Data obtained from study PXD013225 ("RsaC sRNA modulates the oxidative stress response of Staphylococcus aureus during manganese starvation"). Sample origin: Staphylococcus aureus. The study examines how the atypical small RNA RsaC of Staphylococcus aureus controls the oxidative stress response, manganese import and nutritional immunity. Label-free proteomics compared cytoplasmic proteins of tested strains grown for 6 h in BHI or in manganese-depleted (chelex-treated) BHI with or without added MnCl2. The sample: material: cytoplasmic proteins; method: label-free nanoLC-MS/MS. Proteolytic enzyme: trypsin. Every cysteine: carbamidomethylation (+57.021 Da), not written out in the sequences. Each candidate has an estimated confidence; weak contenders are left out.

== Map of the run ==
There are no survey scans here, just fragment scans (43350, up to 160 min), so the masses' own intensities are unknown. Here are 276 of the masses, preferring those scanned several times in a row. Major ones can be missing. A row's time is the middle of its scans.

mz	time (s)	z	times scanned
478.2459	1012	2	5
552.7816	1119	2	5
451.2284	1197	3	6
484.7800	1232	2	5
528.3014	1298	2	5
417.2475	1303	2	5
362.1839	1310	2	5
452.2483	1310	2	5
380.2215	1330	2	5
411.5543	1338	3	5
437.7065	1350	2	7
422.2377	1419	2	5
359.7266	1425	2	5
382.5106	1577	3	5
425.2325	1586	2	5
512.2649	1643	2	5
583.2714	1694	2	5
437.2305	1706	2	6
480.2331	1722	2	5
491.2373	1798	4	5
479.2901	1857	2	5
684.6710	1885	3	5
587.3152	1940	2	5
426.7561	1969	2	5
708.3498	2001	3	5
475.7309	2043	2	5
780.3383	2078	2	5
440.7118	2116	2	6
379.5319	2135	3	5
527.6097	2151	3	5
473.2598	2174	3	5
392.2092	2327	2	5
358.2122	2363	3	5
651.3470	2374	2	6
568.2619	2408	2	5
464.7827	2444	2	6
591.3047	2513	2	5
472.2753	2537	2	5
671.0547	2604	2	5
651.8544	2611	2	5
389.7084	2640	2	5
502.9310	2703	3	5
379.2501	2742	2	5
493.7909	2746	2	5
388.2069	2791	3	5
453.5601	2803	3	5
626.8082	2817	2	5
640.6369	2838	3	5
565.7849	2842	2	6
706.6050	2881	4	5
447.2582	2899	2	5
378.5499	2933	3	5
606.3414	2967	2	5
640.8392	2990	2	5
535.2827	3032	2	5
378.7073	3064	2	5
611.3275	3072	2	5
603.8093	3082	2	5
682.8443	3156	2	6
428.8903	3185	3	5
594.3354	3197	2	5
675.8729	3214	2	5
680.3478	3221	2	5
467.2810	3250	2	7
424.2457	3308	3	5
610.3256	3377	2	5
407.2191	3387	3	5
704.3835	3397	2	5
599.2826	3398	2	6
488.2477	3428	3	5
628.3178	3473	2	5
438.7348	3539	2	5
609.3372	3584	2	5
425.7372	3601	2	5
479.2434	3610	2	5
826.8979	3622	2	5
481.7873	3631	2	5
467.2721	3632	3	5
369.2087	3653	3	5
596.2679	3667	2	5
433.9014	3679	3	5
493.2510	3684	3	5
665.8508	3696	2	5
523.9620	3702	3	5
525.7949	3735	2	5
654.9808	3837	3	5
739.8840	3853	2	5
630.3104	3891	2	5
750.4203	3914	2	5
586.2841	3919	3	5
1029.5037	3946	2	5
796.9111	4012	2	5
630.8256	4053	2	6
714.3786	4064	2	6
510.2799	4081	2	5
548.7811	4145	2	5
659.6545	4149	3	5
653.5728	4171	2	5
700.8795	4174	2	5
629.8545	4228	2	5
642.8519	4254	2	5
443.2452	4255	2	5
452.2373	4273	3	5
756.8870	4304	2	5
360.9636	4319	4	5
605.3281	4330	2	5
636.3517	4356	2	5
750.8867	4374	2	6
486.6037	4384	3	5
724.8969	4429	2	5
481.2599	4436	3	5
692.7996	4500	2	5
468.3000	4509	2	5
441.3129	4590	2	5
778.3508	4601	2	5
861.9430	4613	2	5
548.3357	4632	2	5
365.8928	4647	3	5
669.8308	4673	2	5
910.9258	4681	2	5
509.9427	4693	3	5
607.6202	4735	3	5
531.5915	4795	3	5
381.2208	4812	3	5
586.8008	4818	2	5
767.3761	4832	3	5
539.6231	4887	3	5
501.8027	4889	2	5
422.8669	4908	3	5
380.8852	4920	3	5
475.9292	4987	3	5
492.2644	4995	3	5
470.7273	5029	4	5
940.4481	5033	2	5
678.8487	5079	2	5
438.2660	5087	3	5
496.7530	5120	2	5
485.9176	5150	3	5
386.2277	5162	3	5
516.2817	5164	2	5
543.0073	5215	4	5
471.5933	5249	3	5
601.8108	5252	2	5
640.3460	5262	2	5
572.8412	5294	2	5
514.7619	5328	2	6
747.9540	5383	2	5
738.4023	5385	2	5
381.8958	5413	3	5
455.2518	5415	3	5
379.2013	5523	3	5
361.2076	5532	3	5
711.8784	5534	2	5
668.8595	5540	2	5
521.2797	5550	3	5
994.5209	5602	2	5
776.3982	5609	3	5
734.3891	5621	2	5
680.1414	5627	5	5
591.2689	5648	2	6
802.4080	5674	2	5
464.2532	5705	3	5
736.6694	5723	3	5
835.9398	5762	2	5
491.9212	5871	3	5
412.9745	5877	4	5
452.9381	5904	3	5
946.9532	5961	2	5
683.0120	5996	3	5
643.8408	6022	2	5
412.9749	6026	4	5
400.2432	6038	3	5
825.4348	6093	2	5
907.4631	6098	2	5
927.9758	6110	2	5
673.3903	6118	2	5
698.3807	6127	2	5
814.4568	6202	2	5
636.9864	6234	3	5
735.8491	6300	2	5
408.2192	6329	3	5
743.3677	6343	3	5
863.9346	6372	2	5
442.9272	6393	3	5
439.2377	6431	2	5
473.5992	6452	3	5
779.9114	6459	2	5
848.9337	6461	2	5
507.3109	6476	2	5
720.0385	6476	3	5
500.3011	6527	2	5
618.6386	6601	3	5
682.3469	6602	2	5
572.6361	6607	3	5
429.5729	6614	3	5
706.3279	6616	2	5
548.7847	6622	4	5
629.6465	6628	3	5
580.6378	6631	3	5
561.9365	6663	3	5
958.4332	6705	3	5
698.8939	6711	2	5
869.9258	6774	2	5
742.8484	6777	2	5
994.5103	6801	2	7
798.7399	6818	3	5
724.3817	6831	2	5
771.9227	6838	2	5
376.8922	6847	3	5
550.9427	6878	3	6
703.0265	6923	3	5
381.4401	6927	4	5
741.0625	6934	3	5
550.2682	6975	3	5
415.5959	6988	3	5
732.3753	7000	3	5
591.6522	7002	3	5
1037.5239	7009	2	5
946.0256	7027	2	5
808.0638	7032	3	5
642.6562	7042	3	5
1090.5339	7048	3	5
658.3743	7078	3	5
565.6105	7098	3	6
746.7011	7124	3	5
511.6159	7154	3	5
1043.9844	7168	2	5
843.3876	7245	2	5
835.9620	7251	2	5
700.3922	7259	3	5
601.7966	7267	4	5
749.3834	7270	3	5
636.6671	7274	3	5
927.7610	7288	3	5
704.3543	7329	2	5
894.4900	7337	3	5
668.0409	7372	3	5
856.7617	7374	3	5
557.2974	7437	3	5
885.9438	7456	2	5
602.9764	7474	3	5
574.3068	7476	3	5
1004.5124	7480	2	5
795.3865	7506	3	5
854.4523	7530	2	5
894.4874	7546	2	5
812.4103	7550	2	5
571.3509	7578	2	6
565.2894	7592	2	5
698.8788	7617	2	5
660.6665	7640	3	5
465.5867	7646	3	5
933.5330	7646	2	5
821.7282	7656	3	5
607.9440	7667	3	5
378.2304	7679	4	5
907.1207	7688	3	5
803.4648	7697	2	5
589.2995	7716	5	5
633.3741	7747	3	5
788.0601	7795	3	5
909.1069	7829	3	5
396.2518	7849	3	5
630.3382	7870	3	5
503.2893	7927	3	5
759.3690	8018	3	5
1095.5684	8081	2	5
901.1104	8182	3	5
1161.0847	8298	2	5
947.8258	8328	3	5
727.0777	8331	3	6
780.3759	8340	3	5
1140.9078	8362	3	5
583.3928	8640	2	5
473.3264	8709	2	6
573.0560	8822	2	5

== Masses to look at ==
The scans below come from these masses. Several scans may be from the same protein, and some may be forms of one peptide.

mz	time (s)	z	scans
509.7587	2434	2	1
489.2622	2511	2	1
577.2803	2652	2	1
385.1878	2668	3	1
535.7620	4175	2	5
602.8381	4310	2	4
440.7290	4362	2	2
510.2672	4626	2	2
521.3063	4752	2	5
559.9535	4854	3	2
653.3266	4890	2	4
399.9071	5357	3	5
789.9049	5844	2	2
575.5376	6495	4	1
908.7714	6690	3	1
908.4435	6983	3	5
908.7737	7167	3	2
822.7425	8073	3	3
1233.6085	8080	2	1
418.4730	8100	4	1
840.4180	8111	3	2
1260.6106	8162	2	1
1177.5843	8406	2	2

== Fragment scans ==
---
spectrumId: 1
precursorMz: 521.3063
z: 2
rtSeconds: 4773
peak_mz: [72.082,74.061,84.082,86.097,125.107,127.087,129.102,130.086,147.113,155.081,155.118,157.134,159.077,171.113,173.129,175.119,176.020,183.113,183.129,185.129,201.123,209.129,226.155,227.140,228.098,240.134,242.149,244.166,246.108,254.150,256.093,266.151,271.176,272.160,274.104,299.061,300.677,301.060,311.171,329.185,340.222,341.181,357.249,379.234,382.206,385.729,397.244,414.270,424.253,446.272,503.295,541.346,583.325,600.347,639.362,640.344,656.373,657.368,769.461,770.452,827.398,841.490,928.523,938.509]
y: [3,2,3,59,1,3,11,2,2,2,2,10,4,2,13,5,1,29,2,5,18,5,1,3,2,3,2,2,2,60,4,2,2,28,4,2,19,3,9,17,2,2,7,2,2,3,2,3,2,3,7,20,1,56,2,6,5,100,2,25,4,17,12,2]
Fragment ions: y1 = 175.119, y4 = 446.272, y5 = 503.295, y6 = 600.347, y6²⁺ = 300.677, y7 = 657.368, y7²⁺ = 329.185, y8 = 770.452, y8²⁺ = 385.729, y9 = 841.490, y10 = 928.523, b2 = 201.123, b3 = 272.160, y6-NH3 = 583.325, y7-H2O = 639.362, y7-NH3 = 640.344, b2-H2O = 183.113, b3-H2O = 254.150, b5-H2O = 424.253, a2 = 173.129, a3 = 244.166, internal GP-CO = 127.087, internal GP = 155.081, internal AL-CO = 157.134, internal SA = 159.077, internal LG = 171.113, internal AL = 185.129, internal ALG = 242.149, Imm-T = 74.061, Imm-L/I = 86.097
Matches:
1. LSALGPGGLTR | 99%

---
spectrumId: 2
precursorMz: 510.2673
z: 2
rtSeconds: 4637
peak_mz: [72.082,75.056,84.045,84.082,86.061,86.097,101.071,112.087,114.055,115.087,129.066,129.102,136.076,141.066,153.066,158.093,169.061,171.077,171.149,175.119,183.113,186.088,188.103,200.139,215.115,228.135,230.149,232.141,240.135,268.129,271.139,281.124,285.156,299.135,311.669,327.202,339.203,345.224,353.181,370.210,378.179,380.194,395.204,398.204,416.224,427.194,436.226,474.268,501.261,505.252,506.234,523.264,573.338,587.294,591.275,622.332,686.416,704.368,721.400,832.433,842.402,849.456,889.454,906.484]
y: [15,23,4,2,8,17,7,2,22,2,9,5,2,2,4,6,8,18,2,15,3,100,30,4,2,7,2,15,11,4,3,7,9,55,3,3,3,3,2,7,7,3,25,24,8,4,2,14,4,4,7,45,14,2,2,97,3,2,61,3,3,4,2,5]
Fragment ions: y1 = 175.119, y2 = 232.141, y3 = 395.204, y4 = 523.264, y5 = 622.332, y5²⁺ = 311.669, y6 = 721.400, y7 = 849.456, y8 = 906.484, b1 = 114.055, b2 = 171.077, b3 = 299.135, b4 = 398.204, y1-NH3 = 158.093, y2-NH3 = 215.115, y3-NH3 = 378.179, y4-H2O = 505.252, y4-NH3 = 506.234, y6-NH3 = 704.368, y7-NH3 = 832.433, y8-NH3 = 889.454, b2-H2O = 153.066, b3-H2O = 281.124, b4-H2O = 380.194, a1 = 86.061, a3 = 271.139, a4 = 370.210, precursor-H2O²⁺ = 501.261, internal GQ = 186.088, internal QV-CO = 200.139, internal QV = 228.135, internal GQV = 285.156, internal QVV = 327.202, Imm-V = 72.082, Imm-Q-NH3 = 84.045, Imm-Q = 101.071, Imm-R-NH3 = 112.087, Imm-Y = 136.076
Matches:
1. [+42.0106]-AGQVVQYGR | 99%
Likely co-fragmented peptide: TKGEPGTGNIVEAVR, charge 3, m/z 509.94; its peaks: b2 = 230.149, y3 = 345.224, y4 = 474.268, y5 = 573.338, y6 = 686.416, b9 = 842.402

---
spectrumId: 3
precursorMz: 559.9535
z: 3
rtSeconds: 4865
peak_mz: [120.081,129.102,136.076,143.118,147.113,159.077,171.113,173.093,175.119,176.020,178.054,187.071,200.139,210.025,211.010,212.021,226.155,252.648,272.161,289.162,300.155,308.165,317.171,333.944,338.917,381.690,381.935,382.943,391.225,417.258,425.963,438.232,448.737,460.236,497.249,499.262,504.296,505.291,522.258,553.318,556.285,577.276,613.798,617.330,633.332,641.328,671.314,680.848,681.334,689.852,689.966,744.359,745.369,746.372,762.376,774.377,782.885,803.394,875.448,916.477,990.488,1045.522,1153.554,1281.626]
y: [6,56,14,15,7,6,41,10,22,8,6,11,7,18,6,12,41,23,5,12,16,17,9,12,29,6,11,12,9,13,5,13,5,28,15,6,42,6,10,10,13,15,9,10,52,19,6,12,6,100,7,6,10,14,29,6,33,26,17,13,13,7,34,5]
Fragment ions: y1 = 175.119, y2 = 289.162, y3 = 417.258, y4 = 504.296, y4²⁺ = 252.648, y5 = 633.332, y5²⁺ = 317.171, y6 = 762.376, y6²⁺ = 381.690, y7 = 875.448, y7²⁺ = 438.232, y8 = 990.488, y9 = 1153.554, y9²⁺ = 577.276, y10²⁺ = 641.328, y11²⁺ = 689.852, y11³⁺ = 460.236, y13²⁺ = 782.885, y13³⁺ = 522.258, b2 = 171.113, b3 = 300.155, b7 = 803.394, b8 = 916.477, b9 = 1045.522, y5-H2O²⁺ = 308.165, y6-H2O = 744.359, y11-H2O²⁺ = 680.848, y11-NH3²⁺ = 681.334, y12-H2O²⁺ = 745.369, y13-NH3²⁺ = 774.377, a2 = 143.118, a3 = 272.161, internal GE-CO = 159.077, internal GE = 187.071, internal PK = 226.155, internal PKYDL = 617.330, internal PKYDLE = 746.372, Imm-Y = 136.076
Matches:
1. LGEPKYDLEESKNR | 99%

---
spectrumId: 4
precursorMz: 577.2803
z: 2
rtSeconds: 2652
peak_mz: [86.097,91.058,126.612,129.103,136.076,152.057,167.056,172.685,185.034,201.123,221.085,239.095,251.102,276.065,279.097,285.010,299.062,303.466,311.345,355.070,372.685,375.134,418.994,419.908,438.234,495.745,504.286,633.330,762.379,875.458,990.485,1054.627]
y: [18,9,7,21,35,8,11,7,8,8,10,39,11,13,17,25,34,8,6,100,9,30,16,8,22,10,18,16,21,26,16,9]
Compared with scan 3, this peptide measures about 524.29 Da lighter. Recurring here: scan 3's y4, y5, y6, y7, y7²⁺ and y8. Moved by the same mass: scan 3's b7 to 279.097 (b2 here).
Fragment ions: y4 = 504.286, y5 = 633.330, y6 = 762.379, y7 = 875.458, y7²⁺ = 438.234, y8 = 990.485, y8²⁺ = 495.745, b2 = 279.097, y6-H2O²⁺ = 372.685, a2 = 251.102, Imm-L/I = 86.097, Imm-Y = 136.076
Matches:
1. YDLEESKNR | 99%

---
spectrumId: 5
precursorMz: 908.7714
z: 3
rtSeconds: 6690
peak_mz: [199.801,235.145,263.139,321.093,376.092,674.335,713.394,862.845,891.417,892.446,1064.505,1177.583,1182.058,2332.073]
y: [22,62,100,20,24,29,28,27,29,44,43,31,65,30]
Fragment ions: y6 = 674.335, y8 = 892.446, y10 = 1064.505, y11 = 1177.583, y22²⁺ = 1182.058, b2 = 263.139, b22-H2O = 2332.073, a2 = 235.145
Matches:
1. VYVPNDDEGRTTTVIGN[+0.9840]AFPDSEVK | 90%

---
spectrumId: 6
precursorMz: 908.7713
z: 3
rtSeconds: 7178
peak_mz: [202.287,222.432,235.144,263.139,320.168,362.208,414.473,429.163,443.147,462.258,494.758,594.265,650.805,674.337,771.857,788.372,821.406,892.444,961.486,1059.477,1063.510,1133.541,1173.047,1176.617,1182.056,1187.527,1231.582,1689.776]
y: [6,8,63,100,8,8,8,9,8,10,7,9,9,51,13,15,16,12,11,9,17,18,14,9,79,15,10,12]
Fragment ions: y4 = 462.258, y6 = 674.337, y7 = 821.406, y8 = 892.444, y10 = 1063.510, y22²⁺ = 1182.056, y22³⁺ = 788.372, y23²⁺ = 1231.582, b2 = 263.139, b3 = 362.208, y22-H2O²⁺ = 1173.047, a2 = 235.144, internal PDSE = 429.163
Matches:
1. VYVPN[+0.9840]DDEGRTTTVIGNAFPDSEVK | 35%

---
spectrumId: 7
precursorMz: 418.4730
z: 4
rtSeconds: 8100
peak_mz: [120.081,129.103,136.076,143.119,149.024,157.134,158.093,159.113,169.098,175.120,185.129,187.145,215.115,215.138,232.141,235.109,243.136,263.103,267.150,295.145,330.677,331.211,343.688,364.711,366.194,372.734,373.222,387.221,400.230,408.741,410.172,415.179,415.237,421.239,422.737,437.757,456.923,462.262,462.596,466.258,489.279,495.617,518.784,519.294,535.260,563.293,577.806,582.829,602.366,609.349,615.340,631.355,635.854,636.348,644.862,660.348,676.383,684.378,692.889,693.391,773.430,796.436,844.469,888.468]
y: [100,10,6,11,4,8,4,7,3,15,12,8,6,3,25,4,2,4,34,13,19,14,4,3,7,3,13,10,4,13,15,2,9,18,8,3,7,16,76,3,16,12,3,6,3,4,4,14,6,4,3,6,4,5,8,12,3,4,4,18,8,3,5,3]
Fragment ions: y1 = 175.120, y2 = 232.141, y3 = 331.211, y5 = 489.279, y6 = 602.366, y9²⁺ = 518.784, y10²⁺ = 582.829, y11²⁺ = 631.355, y11³⁺ = 421.239, b2 = 295.145, b3 = 410.172, b8²⁺ = 535.260, y1-NH3 = 158.093, y2-NH3 = 215.115, y4-H2O = 400.230, a2 = 267.150, internal LA-CO = 157.134, internal LA = 185.129, internal FD-CO = 235.109, internal FD = 263.103, internal KRYD = 563.293, internal PKRYD = 660.348, internal PKRYDL = 773.430, Imm-F = 120.081, Imm-Y = 136.076
Matches:
1. FFDPKRYDLASVGR | 99%

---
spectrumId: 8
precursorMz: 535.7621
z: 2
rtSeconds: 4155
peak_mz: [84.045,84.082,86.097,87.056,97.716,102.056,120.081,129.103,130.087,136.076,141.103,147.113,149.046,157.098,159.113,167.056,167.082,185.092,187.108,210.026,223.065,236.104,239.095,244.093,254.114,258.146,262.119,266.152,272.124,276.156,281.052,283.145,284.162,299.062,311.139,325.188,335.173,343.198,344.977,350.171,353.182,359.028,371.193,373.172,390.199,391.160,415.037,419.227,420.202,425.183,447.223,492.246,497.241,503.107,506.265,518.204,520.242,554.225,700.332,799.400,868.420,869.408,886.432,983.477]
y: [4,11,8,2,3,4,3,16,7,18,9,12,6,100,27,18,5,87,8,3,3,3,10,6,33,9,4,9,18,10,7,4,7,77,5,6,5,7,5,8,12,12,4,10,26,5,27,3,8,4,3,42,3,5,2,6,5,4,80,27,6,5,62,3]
Fragment ions: y1 = 147.113, y2 = 276.156, y3 = 390.199, y5 = 700.332, y6 = 799.400, y7 = 886.432, y8 = 983.477, y8²⁺ = 492.246, b2 = 185.092, b3 = 272.124, b4 = 371.193, y1-H2O = 129.103, y1-NH3 = 130.087, y2-H2O = 258.146, y3-NH3 = 373.172, y4-NH3 = 520.242, y7-H2O = 868.420, y7-NH3 = 869.408, b2-H2O = 167.082, b3-H2O = 254.114, b4-H2O = 353.182, a2 = 157.098, a4 = 343.198, internal SV-CO = 159.113, internal SV = 187.108, internal NE = 244.093, internal FN = 262.119, internal PSV-H2O = 266.152, internal YF-CO = 283.145, internal PSV = 284.162, internal YF = 311.139, internal SVY = 350.171, internal FNE = 391.160, internal YFN = 425.183, internal PSVY = 447.223, internal SVYF = 497.241, internal YFNE = 554.225, Imm-E-H2O = 84.045, Imm-K-NH3 = 84.082, Imm-N = 87.056, Imm-E = 102.056, Imm-F = 120.081, Imm-Y = 136.076
Matches:
1. SPSVYFNEK | 99%

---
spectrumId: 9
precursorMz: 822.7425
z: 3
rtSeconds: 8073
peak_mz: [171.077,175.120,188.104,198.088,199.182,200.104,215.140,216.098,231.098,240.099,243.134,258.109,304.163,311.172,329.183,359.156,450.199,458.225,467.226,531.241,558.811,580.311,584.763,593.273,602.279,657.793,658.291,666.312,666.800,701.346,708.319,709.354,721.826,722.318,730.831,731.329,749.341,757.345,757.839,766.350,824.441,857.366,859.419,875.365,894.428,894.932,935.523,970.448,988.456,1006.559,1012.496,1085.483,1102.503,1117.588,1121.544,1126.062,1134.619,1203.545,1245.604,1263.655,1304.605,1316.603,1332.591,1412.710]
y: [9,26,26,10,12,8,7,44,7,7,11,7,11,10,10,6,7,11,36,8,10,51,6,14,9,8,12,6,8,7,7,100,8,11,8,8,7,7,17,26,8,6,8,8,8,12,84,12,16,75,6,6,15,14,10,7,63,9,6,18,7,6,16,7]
Fragment ions: y1 = 175.120, y2 = 304.163, y3 = 467.226, y4 = 580.311, y5 = 709.354, y7 = 935.523, y8 = 1006.559, y9 = 1134.619, y10 = 1263.655, y19²⁺ = 1126.062, b2 = 216.098, b3 = 329.183, b4 = 458.225, b6 = 701.346, b8 = 859.419, b9 = 988.456, b10 = 1102.503, b11 = 1203.545, b11²⁺ = 602.279, b12 = 1332.591, b12²⁺ = 666.800, b13²⁺ = 730.831, b14²⁺ = 766.350, y3-NH3 = 450.199, y9-NH3 = 1117.588, y9-H2O²⁺ = 558.811, b2-H2O = 198.088, b3-H2O = 311.172, b9-H2O = 970.448, b10-NH3 = 1085.483, b11-H2O²⁺ = 593.273, b12-H2O²⁺ = 657.793, b12-NH3²⁺ = 658.291, b13-H2O²⁺ = 721.826, b13-NH3²⁺ = 722.318, b14-H2O²⁺ = 757.345, b14-NH3²⁺ = 757.839, a2 = 188.104, a12 = 1304.605, internal QA = 200.104, internal TL = 215.140, internal TE = 231.098, internal EQ-H2O = 240.099, internal LE = 243.134, internal EQ = 258.109, internal TEQ = 359.156, b13²⁺ isotope = 731.329
Matches:
1. NTLEKDGTENTEQALLEIYER | 99%

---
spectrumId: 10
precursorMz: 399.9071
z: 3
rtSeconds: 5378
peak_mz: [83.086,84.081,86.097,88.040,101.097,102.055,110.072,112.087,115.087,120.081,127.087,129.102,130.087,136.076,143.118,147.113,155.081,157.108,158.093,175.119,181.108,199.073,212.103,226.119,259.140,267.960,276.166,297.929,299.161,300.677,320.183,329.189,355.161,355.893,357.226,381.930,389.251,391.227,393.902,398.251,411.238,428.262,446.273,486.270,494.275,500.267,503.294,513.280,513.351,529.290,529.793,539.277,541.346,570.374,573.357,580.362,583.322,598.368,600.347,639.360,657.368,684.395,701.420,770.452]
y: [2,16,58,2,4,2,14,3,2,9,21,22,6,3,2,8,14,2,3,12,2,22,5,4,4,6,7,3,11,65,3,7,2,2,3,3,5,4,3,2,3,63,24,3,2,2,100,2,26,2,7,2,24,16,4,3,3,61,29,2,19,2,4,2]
Against scan 1, this peptide measures about 156.10 Da heavier. Recurring here: scan 1's y1, y4, y5, y6, y6²⁺, y7, y7²⁺ and y8. Moved by the same mass: that scan's b2 to 357.226 (b3 here), b3 to 428.262 (b4 here).
Fragment ions: y1 = 175.119, y2 = 276.166, y3 = 389.251, y4 = 446.273, y5 = 503.294, y6 = 600.347, y6²⁺ = 300.677, y7 = 657.368, y7²⁺ = 329.189, y8 = 770.452, b3 = 357.226, b4 = 428.262, b5 = 541.346, b6 = 598.368, y1-H2O = 157.108, y1-NH3 = 158.093, y2-NH3 = 259.140, y5-NH3 = 486.270, y6-NH3 = 583.322, y7-H2O = 639.360, y7-H2O²⁺ = 320.183, b2-NH3²⁺ = 127.087, b4-NH3 = 411.238, b6-H2O = 580.362, a5 = 513.351, a6 = 570.374, precursor-H2O³⁺ = 393.902, internal GP = 155.081, internal GPG = 212.103, Imm-L/I = 86.097, Imm-R-NH3 = 112.087
Matches:
1. RLSALGPGGLTR | 99%

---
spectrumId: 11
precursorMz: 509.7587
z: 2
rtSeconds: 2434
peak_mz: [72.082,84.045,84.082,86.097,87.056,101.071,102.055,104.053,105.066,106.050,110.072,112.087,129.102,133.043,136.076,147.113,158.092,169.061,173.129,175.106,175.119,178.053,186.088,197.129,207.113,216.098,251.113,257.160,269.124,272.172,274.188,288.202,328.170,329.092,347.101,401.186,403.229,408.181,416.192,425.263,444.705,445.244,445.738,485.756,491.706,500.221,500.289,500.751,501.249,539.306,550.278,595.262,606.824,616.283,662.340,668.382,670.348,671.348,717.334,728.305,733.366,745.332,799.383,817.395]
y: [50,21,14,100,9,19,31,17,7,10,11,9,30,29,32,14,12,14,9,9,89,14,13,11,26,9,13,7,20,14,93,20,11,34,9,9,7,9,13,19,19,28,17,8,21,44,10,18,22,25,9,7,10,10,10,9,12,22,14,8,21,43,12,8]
Fragment ions: y1 = 175.119, y2 = 274.188, y3 = 403.229, y5 = 662.340, y6 = 733.366, y7²⁺ = 445.244, b5 = 616.283, b6 = 745.332, y1-NH3 = 158.092, y2-NH3 = 257.160, b2-NH3 = 269.124, b6-NH3 = 728.305, a1 = 102.055, a6 = 717.334, precursor-H2O²⁺ = 500.751, precursor-NH3²⁺ = 501.249, Imm-V = 72.082, Imm-E-H2O = 84.045, Imm-Q = 101.071, Imm-M = 104.053, Imm-R-NH3 = 112.087
Matches:
1. ERAQMEVR | 99%
Likely co-fragmented peptide: EGCMNHLR, charge 2, m/z 508.72; its peaks: y2 = 288.202, b3 = 347.101, y3 = 425.263, y4 = 539.306, y5 = 670.348

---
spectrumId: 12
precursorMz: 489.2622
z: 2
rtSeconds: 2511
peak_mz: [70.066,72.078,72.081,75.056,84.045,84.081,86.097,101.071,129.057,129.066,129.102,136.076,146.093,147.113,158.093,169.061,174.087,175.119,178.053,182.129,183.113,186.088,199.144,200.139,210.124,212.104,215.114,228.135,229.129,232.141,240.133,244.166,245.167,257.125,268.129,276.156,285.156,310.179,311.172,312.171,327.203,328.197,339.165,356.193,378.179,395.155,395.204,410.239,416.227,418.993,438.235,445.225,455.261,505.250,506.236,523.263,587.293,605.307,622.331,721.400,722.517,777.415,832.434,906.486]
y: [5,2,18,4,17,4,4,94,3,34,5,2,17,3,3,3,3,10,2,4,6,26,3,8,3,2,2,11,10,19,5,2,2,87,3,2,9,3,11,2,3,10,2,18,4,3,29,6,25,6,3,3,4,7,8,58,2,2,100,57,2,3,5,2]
Relative to scan 2, this peptide measures about 42.01 Da lighter. The peaks in common include scan 2's y1, y2, y3, y4, y5, y6 and y8. Shifted by that mass: scan 2's b2 to 129.066, b3 to 257.125, b4 to 356.193.
Fragment ions: y1 = 175.119, y2 = 232.141, y3 = 395.204, y4 = 523.263, y5 = 622.331, y6 = 721.400, y8 = 906.486, b2 = 129.066, b3 = 257.125, b4 = 356.193, b5 = 455.261, y1-NH3 = 158.093, y2-NH3 = 215.114, y3-NH3 = 378.179, y4-H2O = 505.250, y4-NH3 = 506.236, y5-NH3 = 605.307, y7-NH3 = 832.434, y8-NH3²⁺ = 445.225, b4-NH3 = 339.165, b5-NH3 = 438.235, a2 = 101.071, a3 = 229.129, a4 = 328.197, internal GQ = 186.088, internal VV = 199.144, internal QV-CO = 200.139, internal QV = 228.135, internal GQV = 285.156, internal QVV = 327.203, Imm-V = 72.081, Imm-Q-NH3 = 84.045, Imm-Y = 136.076
Matches:
1. AGQVVQYGR | 99%

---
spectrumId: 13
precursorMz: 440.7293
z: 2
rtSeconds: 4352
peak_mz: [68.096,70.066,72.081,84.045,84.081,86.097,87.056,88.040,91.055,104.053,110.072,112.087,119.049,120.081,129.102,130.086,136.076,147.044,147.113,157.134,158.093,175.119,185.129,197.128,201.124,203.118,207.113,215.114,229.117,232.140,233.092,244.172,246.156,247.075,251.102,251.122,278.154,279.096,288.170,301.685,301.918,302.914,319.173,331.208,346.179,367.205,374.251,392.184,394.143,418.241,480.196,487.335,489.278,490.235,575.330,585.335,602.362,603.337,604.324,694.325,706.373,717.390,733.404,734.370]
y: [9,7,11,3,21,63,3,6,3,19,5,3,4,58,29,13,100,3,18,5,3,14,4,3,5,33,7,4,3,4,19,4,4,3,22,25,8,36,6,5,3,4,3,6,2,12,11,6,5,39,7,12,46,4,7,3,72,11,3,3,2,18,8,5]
Relative to scan 7, this peptide measures about 790.42 Da lighter. Recurring here: that scan's y1, y2, y3, y5 and y6.
Fragment ions: y1 = 175.119, y2 = 232.140, y3 = 331.208, y4 = 418.241, y5 = 489.278, y6 = 602.362, y6²⁺ = 301.685, y7 = 717.390, b2 = 279.096, b3 = 392.184, y1-NH3 = 158.093, y2-NH3 = 215.114, y6-NH3 = 585.335, a2 = 251.102, internal LA-CO = 157.134, internal LA = 185.129, internal DL-CO = 201.124, internal DL = 229.117, Imm-V = 72.081, Imm-L/I = 86.097, Imm-D = 88.040, Imm-R-NH3 = 112.087, Imm-Y = 136.076
Matches:
1. YDLASVGR | 99%
Likely co-fragmented peptide: FMDIKAR, charge 2, m/z 440.74; its peaks: y2 = 246.156, y3 = 374.251, b3 = 394.143, y4 = 487.335, y6 = 733.404

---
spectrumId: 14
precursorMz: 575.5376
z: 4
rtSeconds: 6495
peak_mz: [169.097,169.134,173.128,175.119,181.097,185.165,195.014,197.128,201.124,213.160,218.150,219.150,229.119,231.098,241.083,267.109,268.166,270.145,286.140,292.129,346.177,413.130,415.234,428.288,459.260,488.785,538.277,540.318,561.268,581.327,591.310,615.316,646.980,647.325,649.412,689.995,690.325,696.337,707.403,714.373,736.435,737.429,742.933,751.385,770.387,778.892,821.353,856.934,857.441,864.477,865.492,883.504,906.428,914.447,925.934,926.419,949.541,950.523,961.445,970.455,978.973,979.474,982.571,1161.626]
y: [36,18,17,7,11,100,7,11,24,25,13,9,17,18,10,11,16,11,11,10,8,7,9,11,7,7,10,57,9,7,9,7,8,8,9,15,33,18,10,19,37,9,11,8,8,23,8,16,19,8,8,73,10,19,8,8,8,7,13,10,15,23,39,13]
Fragment ions: y2 = 218.150, y4 = 428.288, y10 = 1161.626, y10²⁺ = 581.327, y12²⁺ = 714.373, y13²⁺ = 778.892, y17²⁺ = 979.474, y18³⁺ = 696.337, b2 = 213.160, y2-NH3 = 201.124, y13-NH3²⁺ = 770.387, y16-NH3²⁺ = 906.428, y17-H2O²⁺ = 970.455, a2 = 185.165
Matches:
1. LVEENGTEHEGELDRYPLAK | 90%

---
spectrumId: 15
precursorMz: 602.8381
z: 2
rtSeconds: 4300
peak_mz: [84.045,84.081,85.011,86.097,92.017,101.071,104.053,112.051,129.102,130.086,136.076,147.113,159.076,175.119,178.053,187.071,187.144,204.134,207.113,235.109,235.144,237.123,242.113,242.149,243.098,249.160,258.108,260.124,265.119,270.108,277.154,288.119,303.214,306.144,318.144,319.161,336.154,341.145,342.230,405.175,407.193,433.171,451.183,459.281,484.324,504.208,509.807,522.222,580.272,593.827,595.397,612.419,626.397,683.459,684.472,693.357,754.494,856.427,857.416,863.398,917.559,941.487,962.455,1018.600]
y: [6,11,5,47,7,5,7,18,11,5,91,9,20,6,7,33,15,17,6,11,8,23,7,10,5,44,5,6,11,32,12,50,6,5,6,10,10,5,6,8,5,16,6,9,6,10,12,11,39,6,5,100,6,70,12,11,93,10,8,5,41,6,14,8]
Fragment ions: y1 = 147.113, y5 = 612.419, y6 = 683.459, y6²⁺ = 342.230, y7 = 754.494, y8 = 917.559, y8²⁺ = 459.281, y9 = 1018.600, y9²⁺ = 509.807, b2 = 187.071, b3 = 288.119, b4 = 451.183, b5 = 522.222, y1-H2O = 129.102, y1-NH3 = 130.086, y5-NH3 = 595.397, b3-H2O = 270.108, b4-H2O = 433.171, b5-H2O = 504.208, b9-H2O = 941.487, a2 = 159.076, a3 = 260.124, precursor-H2O²⁺ = 593.827, internal YA-CO = 207.113, internal YA = 235.109, internal TY-CO = 237.123, internal TY = 265.119, internal YAA = 306.144, internal ATY-H2O = 318.144, internal ATY = 336.154, internal ATYA = 407.193, Imm-K-NH3 = 84.081, Imm-L/I = 86.097, Imm-Y = 136.076
Matches:
1. DATYAAPLRVK | 99%

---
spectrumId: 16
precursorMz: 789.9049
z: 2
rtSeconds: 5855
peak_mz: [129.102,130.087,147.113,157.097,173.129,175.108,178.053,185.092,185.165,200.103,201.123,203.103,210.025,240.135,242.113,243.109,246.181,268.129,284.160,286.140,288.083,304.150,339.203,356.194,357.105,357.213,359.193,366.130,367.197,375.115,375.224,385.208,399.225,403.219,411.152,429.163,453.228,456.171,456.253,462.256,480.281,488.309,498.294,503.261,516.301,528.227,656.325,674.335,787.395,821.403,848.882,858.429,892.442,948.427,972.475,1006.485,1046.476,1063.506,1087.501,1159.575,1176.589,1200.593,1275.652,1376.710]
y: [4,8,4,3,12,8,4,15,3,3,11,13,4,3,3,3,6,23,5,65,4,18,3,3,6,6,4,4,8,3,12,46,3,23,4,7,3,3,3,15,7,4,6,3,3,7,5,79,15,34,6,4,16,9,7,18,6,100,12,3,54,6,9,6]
Fragment ions: y1 = 147.113, y2 = 246.181, y3 = 375.224, y4 = 462.256, y6 = 674.335, y7 = 821.403, y8 = 892.442, y9 = 1006.485, y10 = 1063.506, y11 = 1176.589, y12 = 1275.652, y13 = 1376.710, b2 = 203.103, b3 = 304.150, b4 = 403.219, b5 = 516.301, y1-H2O = 129.102, y1-NH3 = 130.087, y3-H2O = 357.213, y6-H2O = 656.325, y10-NH3 = 1046.476, b2-H2O = 185.092, b3-H2O = 286.140, b4-H2O = 385.208, b5-H2O = 498.294, a2 = 175.108, a5 = 488.309, internal TV-CO = 173.129, internal TV = 201.123, internal GNA = 243.109, internal IGNA = 356.194, internal PDSE = 429.163, internal PDSEV = 528.227
Matches:
1. TTTVIGNAFPDSEVK | 99%

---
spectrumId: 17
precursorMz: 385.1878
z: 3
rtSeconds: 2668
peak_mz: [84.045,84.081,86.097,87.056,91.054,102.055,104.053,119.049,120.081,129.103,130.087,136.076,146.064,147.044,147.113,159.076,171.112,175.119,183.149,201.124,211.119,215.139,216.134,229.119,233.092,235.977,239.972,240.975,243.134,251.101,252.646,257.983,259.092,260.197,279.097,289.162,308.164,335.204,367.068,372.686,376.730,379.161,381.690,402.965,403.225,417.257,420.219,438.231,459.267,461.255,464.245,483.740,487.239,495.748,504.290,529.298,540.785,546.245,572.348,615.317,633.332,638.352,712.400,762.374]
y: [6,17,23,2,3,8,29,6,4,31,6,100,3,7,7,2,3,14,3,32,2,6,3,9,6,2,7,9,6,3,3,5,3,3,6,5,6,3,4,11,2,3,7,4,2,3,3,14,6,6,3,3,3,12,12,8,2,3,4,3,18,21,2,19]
The same neutral mass as scan 4, in a different charge state and at about the same time. The peaks in common include scan 4's b2, y4, y5, y6, y7²⁺ and y8²⁺.
Fragment ions: y1 = 175.119, y2 = 289.162, y3 = 417.257, y4 = 504.290, y4²⁺ = 252.646, y5 = 633.332, y6 = 762.374, y6²⁺ = 381.690, y7²⁺ = 438.231, y8²⁺ = 495.748, b2 = 279.097, y5-H2O = 615.317, y5-H2O²⁺ = 308.164, y6-H2O²⁺ = 372.686, y8-NH3²⁺ = 487.239, a2 = 251.101, internal DL-CO = 201.124, internal LE-CO = 215.139, internal SK = 216.134, internal DL = 229.119, internal LE = 243.134, internal EE = 259.092, Imm-E-H2O = 84.045, Imm-K-NH3 = 84.081, Imm-L/I = 86.097, Imm-N = 87.056, Imm-E = 102.055, Imm-Y = 136.076
Matches:
1. YDLEESKNR | 99%

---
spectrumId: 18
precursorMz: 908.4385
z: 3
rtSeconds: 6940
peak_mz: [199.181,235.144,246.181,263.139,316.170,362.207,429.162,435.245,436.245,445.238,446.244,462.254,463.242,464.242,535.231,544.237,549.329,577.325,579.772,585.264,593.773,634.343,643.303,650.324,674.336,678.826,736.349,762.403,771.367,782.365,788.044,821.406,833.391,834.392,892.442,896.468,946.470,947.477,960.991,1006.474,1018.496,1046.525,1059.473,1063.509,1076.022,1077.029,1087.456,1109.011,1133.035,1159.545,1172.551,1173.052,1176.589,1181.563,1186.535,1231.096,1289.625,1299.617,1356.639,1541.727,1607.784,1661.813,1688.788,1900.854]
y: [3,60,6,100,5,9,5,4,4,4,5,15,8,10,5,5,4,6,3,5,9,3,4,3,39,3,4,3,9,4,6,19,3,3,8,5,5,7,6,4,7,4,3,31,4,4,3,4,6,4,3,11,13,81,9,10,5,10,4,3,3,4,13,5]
Against scan 5, the neutral mass is about 1.00 Da lighter. The peaks in common include that scan's b2, y6 and y8. Moved by the same mass, divided by the ion's charge: scan 5's y10 to 1063.509, y11 to 1176.589, y22²⁺ to 1181.563.
Fragment ions: y2 = 246.181, y4 = 462.254, y6 = 674.336, y7 = 821.406, y8 = 892.442, y10 = 1063.509, y11 = 1176.589, y17²⁺ = 896.468, y18²⁺ = 960.991, y19²⁺ = 1018.496, y20²⁺ = 1076.022, y21²⁺ = 1133.035, y22²⁺ = 1181.563, y22³⁺ = 788.044, y23²⁺ = 1231.096, b2 = 263.139, b3 = 362.207, y22-H2O²⁺ = 1172.551, y22-NH3²⁺ = 1173.052, a2 = 235.144, internal PDSE = 429.162
Matches:
1. VYVPNDDEGRTTTVIGNAFPDSEVK | 90%

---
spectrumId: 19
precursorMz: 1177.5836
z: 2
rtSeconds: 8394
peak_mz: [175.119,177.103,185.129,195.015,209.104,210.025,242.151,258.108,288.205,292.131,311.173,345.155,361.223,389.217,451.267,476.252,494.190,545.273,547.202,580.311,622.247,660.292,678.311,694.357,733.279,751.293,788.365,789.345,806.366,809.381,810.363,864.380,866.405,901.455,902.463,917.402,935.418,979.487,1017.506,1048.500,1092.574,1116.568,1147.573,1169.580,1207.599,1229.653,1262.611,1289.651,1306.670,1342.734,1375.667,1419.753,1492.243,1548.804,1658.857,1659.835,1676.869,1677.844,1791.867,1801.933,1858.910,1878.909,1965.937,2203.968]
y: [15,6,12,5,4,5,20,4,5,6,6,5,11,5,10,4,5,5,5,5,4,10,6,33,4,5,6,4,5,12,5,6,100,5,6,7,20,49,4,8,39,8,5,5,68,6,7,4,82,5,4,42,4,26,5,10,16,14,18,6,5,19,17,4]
Fragment ions: y1 = 175.119, y2 = 288.205, y3 = 451.267, y4 = 580.311, y5 = 694.357, y6 = 809.381, y7 = 866.405, y8 = 979.487, y9 = 1092.574, y10 = 1207.599, y11 = 1306.670, y12 = 1419.753, y13 = 1548.804, y14 = 1676.869, y15 = 1791.867, y16 = 1878.909, y17 = 1965.937, b2 = 185.129, b3 = 242.151, b4 = 389.217, b5 = 476.252, b7 = 678.311, b8 = 806.366, b9 = 935.418, b10 = 1048.500, b11 = 1147.573, b12 = 1262.611, b13 = 1375.667, y11-NH3 = 1289.651, y14-H2O = 1658.857, y14-NH3 = 1659.835, b6-H2O = 545.273, b7-H2O = 660.292, b8-H2O = 788.365, b8-NH3 = 789.345, b9-H2O = 917.402, a4 = 361.223, internal QE = 258.108, internal GFS = 292.131
Matches:
1. ALGFSSDQEIVDLLGDNEYLR | 99%

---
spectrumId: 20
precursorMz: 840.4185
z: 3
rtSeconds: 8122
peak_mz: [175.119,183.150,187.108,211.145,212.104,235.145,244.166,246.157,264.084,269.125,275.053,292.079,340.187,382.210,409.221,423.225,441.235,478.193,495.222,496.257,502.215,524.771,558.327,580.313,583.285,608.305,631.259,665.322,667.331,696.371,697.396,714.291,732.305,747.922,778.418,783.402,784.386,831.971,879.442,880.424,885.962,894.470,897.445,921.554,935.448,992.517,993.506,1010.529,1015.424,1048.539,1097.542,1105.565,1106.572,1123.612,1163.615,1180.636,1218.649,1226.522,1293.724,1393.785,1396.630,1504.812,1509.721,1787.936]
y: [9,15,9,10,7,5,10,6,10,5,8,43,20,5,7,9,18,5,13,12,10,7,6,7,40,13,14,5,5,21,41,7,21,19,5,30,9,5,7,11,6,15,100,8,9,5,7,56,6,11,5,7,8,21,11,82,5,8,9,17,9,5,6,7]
Fragment ions: y1 = 175.119, y2 = 246.157, y3 = 409.221, y4 = 496.257, y5 = 583.285, y6 = 696.371, y7 = 783.402, y8 = 897.445, y9 = 1010.529, y10 = 1123.612, y11 = 1180.636, y12 = 1293.724, y14 = 1504.812, y17 = 1787.936, y17²⁺ = 894.470, b2 = 292.079, b4 = 502.215, b5 = 631.259, b6 = 732.305, b9 = 1015.424, b11 = 1226.522, b13 = 1396.630, b14 = 1509.721, y8-H2O = 879.442, y8-NH3 = 880.424, y9-H2O = 992.517, y9-NH3 = 993.506, y11-NH3 = 1163.615, y17-NH3²⁺ = 885.962, b6-H2O = 714.291, a2 = 264.084, internal PI-CO = 183.150, internal PI = 211.145, internal PN = 212.104, internal GPN = 269.125, internal PIE = 340.187, internal GPNI = 382.210, internal PIET = 441.235, internal PEGPN = 495.222, internal PEGPNI = 608.305, internal PIETPE = 667.331
Matches:
1. MCPIETPEGPNIGLINSLSSYAR | 45%
2. MCPLETPEGPNIGLINSLSSYAR | 45%
Leucine and isoleucine cannot be told apart here.

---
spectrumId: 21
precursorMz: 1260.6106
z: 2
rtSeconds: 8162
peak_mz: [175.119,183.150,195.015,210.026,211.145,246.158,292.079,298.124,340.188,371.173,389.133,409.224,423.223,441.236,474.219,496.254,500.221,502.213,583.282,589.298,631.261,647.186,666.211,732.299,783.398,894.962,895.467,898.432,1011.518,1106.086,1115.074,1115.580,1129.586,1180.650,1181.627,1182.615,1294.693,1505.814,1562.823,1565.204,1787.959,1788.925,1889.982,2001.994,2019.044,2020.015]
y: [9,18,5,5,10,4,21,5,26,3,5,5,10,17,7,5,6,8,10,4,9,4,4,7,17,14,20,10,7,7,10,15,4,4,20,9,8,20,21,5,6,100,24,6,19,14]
Fragment ions: y1 = 175.119, y2 = 246.158, y3 = 409.224, y4 = 496.254, y5 = 583.282, y7 = 783.398, y8 = 898.432, y9 = 1011.518, y11 = 1181.627, y12 = 1294.693, y14 = 1505.814, y15 = 1562.823, y17 = 1788.925, y17²⁺ = 894.962, y18 = 1889.982, y21²⁺ = 1115.074, b2 = 292.079, b3 = 389.133, b4 = 502.213, b5 = 631.261, b6 = 732.299, y19-NH3 = 2001.994, y21-H2O²⁺ = 1106.086, a4 = 474.219, internal PI-CO = 183.150, internal PI = 211.145, internal PIE = 340.188, internal PIET = 441.236, internal CPIE = 500.221, y17²⁺ isotope = 895.467, y21²⁺ isotope = 1115.580
Matches:
1. MCPIETPEGPNIGLIN[+0.9840]SLSSYAR | 75%
2. MCPLETPEGPNIGLIN[+0.9840]SLSSYAR | 20%
Leucine and isoleucine cannot be told apart here.

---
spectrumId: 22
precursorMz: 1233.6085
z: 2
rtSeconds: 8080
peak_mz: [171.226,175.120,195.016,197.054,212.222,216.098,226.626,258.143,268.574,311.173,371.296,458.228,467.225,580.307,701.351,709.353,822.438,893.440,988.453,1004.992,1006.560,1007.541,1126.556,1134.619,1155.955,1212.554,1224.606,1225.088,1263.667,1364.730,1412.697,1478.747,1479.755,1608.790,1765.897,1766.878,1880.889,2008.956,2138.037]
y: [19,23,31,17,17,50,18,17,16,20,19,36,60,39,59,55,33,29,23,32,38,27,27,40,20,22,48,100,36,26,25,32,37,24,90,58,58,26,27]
The same neutral mass as scan 9, at another charge and at about the same time. Recurring here: that scan's b9, y1, y3, y4, y5, y8, y9 and y10.
Fragment ions: y1 = 175.120, y3 = 467.225, y4 = 580.307, y5 = 709.353, y6 = 822.438, y8 = 1006.560, y9 = 1134.619, y10 = 1263.667, y11 = 1364.730, y12 = 1478.747, y16 = 1880.889, y17 = 2008.956, y17²⁺ = 1004.992, y18 = 2138.037, b2 = 216.098, b4 = 458.228, b6 = 701.351, b9 = 988.453, b3-H2O = 311.173, precursor-H2O²⁺ = 1224.606, precursor-NH3²⁺ = 1225.088, internal EK = 258.143, y12 isotope = 1479.755
Matches:
1. NTLEKDGTENTEQALLEIYER | 99%

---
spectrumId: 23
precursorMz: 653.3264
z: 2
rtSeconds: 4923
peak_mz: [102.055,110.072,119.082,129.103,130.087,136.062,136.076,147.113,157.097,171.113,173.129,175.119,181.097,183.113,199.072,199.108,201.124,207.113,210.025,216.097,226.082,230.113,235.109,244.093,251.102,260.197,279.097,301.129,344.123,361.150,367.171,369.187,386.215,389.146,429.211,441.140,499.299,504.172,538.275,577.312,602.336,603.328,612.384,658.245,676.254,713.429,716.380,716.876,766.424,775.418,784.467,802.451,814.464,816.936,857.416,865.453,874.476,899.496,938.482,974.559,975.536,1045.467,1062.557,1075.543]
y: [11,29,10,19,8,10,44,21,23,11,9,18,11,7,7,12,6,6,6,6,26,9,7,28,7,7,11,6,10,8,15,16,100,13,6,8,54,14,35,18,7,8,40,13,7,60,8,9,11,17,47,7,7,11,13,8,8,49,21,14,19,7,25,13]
Fragment ions: y1 = 175.119, y3 = 386.215, y4 = 499.299, y5 = 612.384, y6 = 713.429, y7 = 784.467, y8 = 899.496, y9 = 1062.557, b2 = 244.093, y3-NH3 = 369.187, b2-H2O = 226.082, b3-H2O = 389.146, b4-H2O = 504.172, b6-H2O = 676.254, a1 = 102.055, a2 = 216.097, internal YD-CO = 251.102, internal YD = 279.097, Imm-Y = 136.076
Matches:
1. ENYDATIIPNR | 99%

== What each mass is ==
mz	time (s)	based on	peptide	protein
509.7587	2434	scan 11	ERAQMEVR	rpoB
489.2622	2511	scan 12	AGQVVQYGR	rpoB
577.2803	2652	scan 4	YDLEESKNR	rpoB
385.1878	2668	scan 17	YDLEESKNR	rpoB
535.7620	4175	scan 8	SPSVYFNEK	rpoB
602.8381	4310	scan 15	DATYAAPLRVK	rpoB
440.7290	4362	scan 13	YDLASVGR	rpoB
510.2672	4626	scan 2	[+42.0106]-AGQVVQYGR	rpoB
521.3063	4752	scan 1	LSALGPGGLTR	rpoB
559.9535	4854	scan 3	LGEPKYDLEESKNR	rpoB
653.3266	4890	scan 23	ENYDATIIPNR	rpoB
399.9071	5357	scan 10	RLSALGPGGLTR	rpoB
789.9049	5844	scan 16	TTTVIGNAFPDSEVK	rpoB
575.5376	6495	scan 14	LVEENGTEHEGELDRYPLAK	a variant or close relative of rpoB
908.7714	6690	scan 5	VYVPNDDEGRTTTVIGN[+0.9840]AFPDSEVK	rpoB
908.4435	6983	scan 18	VYVPNDDEGRTTTVIGNAFPDSEVK	rpoB
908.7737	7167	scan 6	VYVPN[+0.9840]DDEGRTTTVIGNAFPDSEVK (only a guess)	rpoB, if the peptide is right
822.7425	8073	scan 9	NTLEKDGTENTEQALLEIYER	rpoB
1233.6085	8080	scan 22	NTLEKDGTENTEQALLEIYER	rpoB
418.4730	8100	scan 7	FFDPKRYDLASVGR	rpoB
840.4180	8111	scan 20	MCPIETPEGPNIGLINSLSSYAR (I or L uncertain)	rpoB
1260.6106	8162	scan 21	MCPIETPEGPNIGLIN[+0.9840]SLSSYAR (I or L uncertain)	rpoB
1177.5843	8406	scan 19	ALGFSSDQEIVDLLGDNEYLR	rpoB

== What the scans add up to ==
- Scans 1, 2, 3, 4, 5, 7, 8, 9, 10, 11, 12, 13, 14, 15, 16, 17, 18, 19, 20, 21, 22 and 23: 17 peptides of DNA-directed RNA polymerase subunit beta (rpoB, Q932F8) or of its close relatives. Scan 6 may belong here too.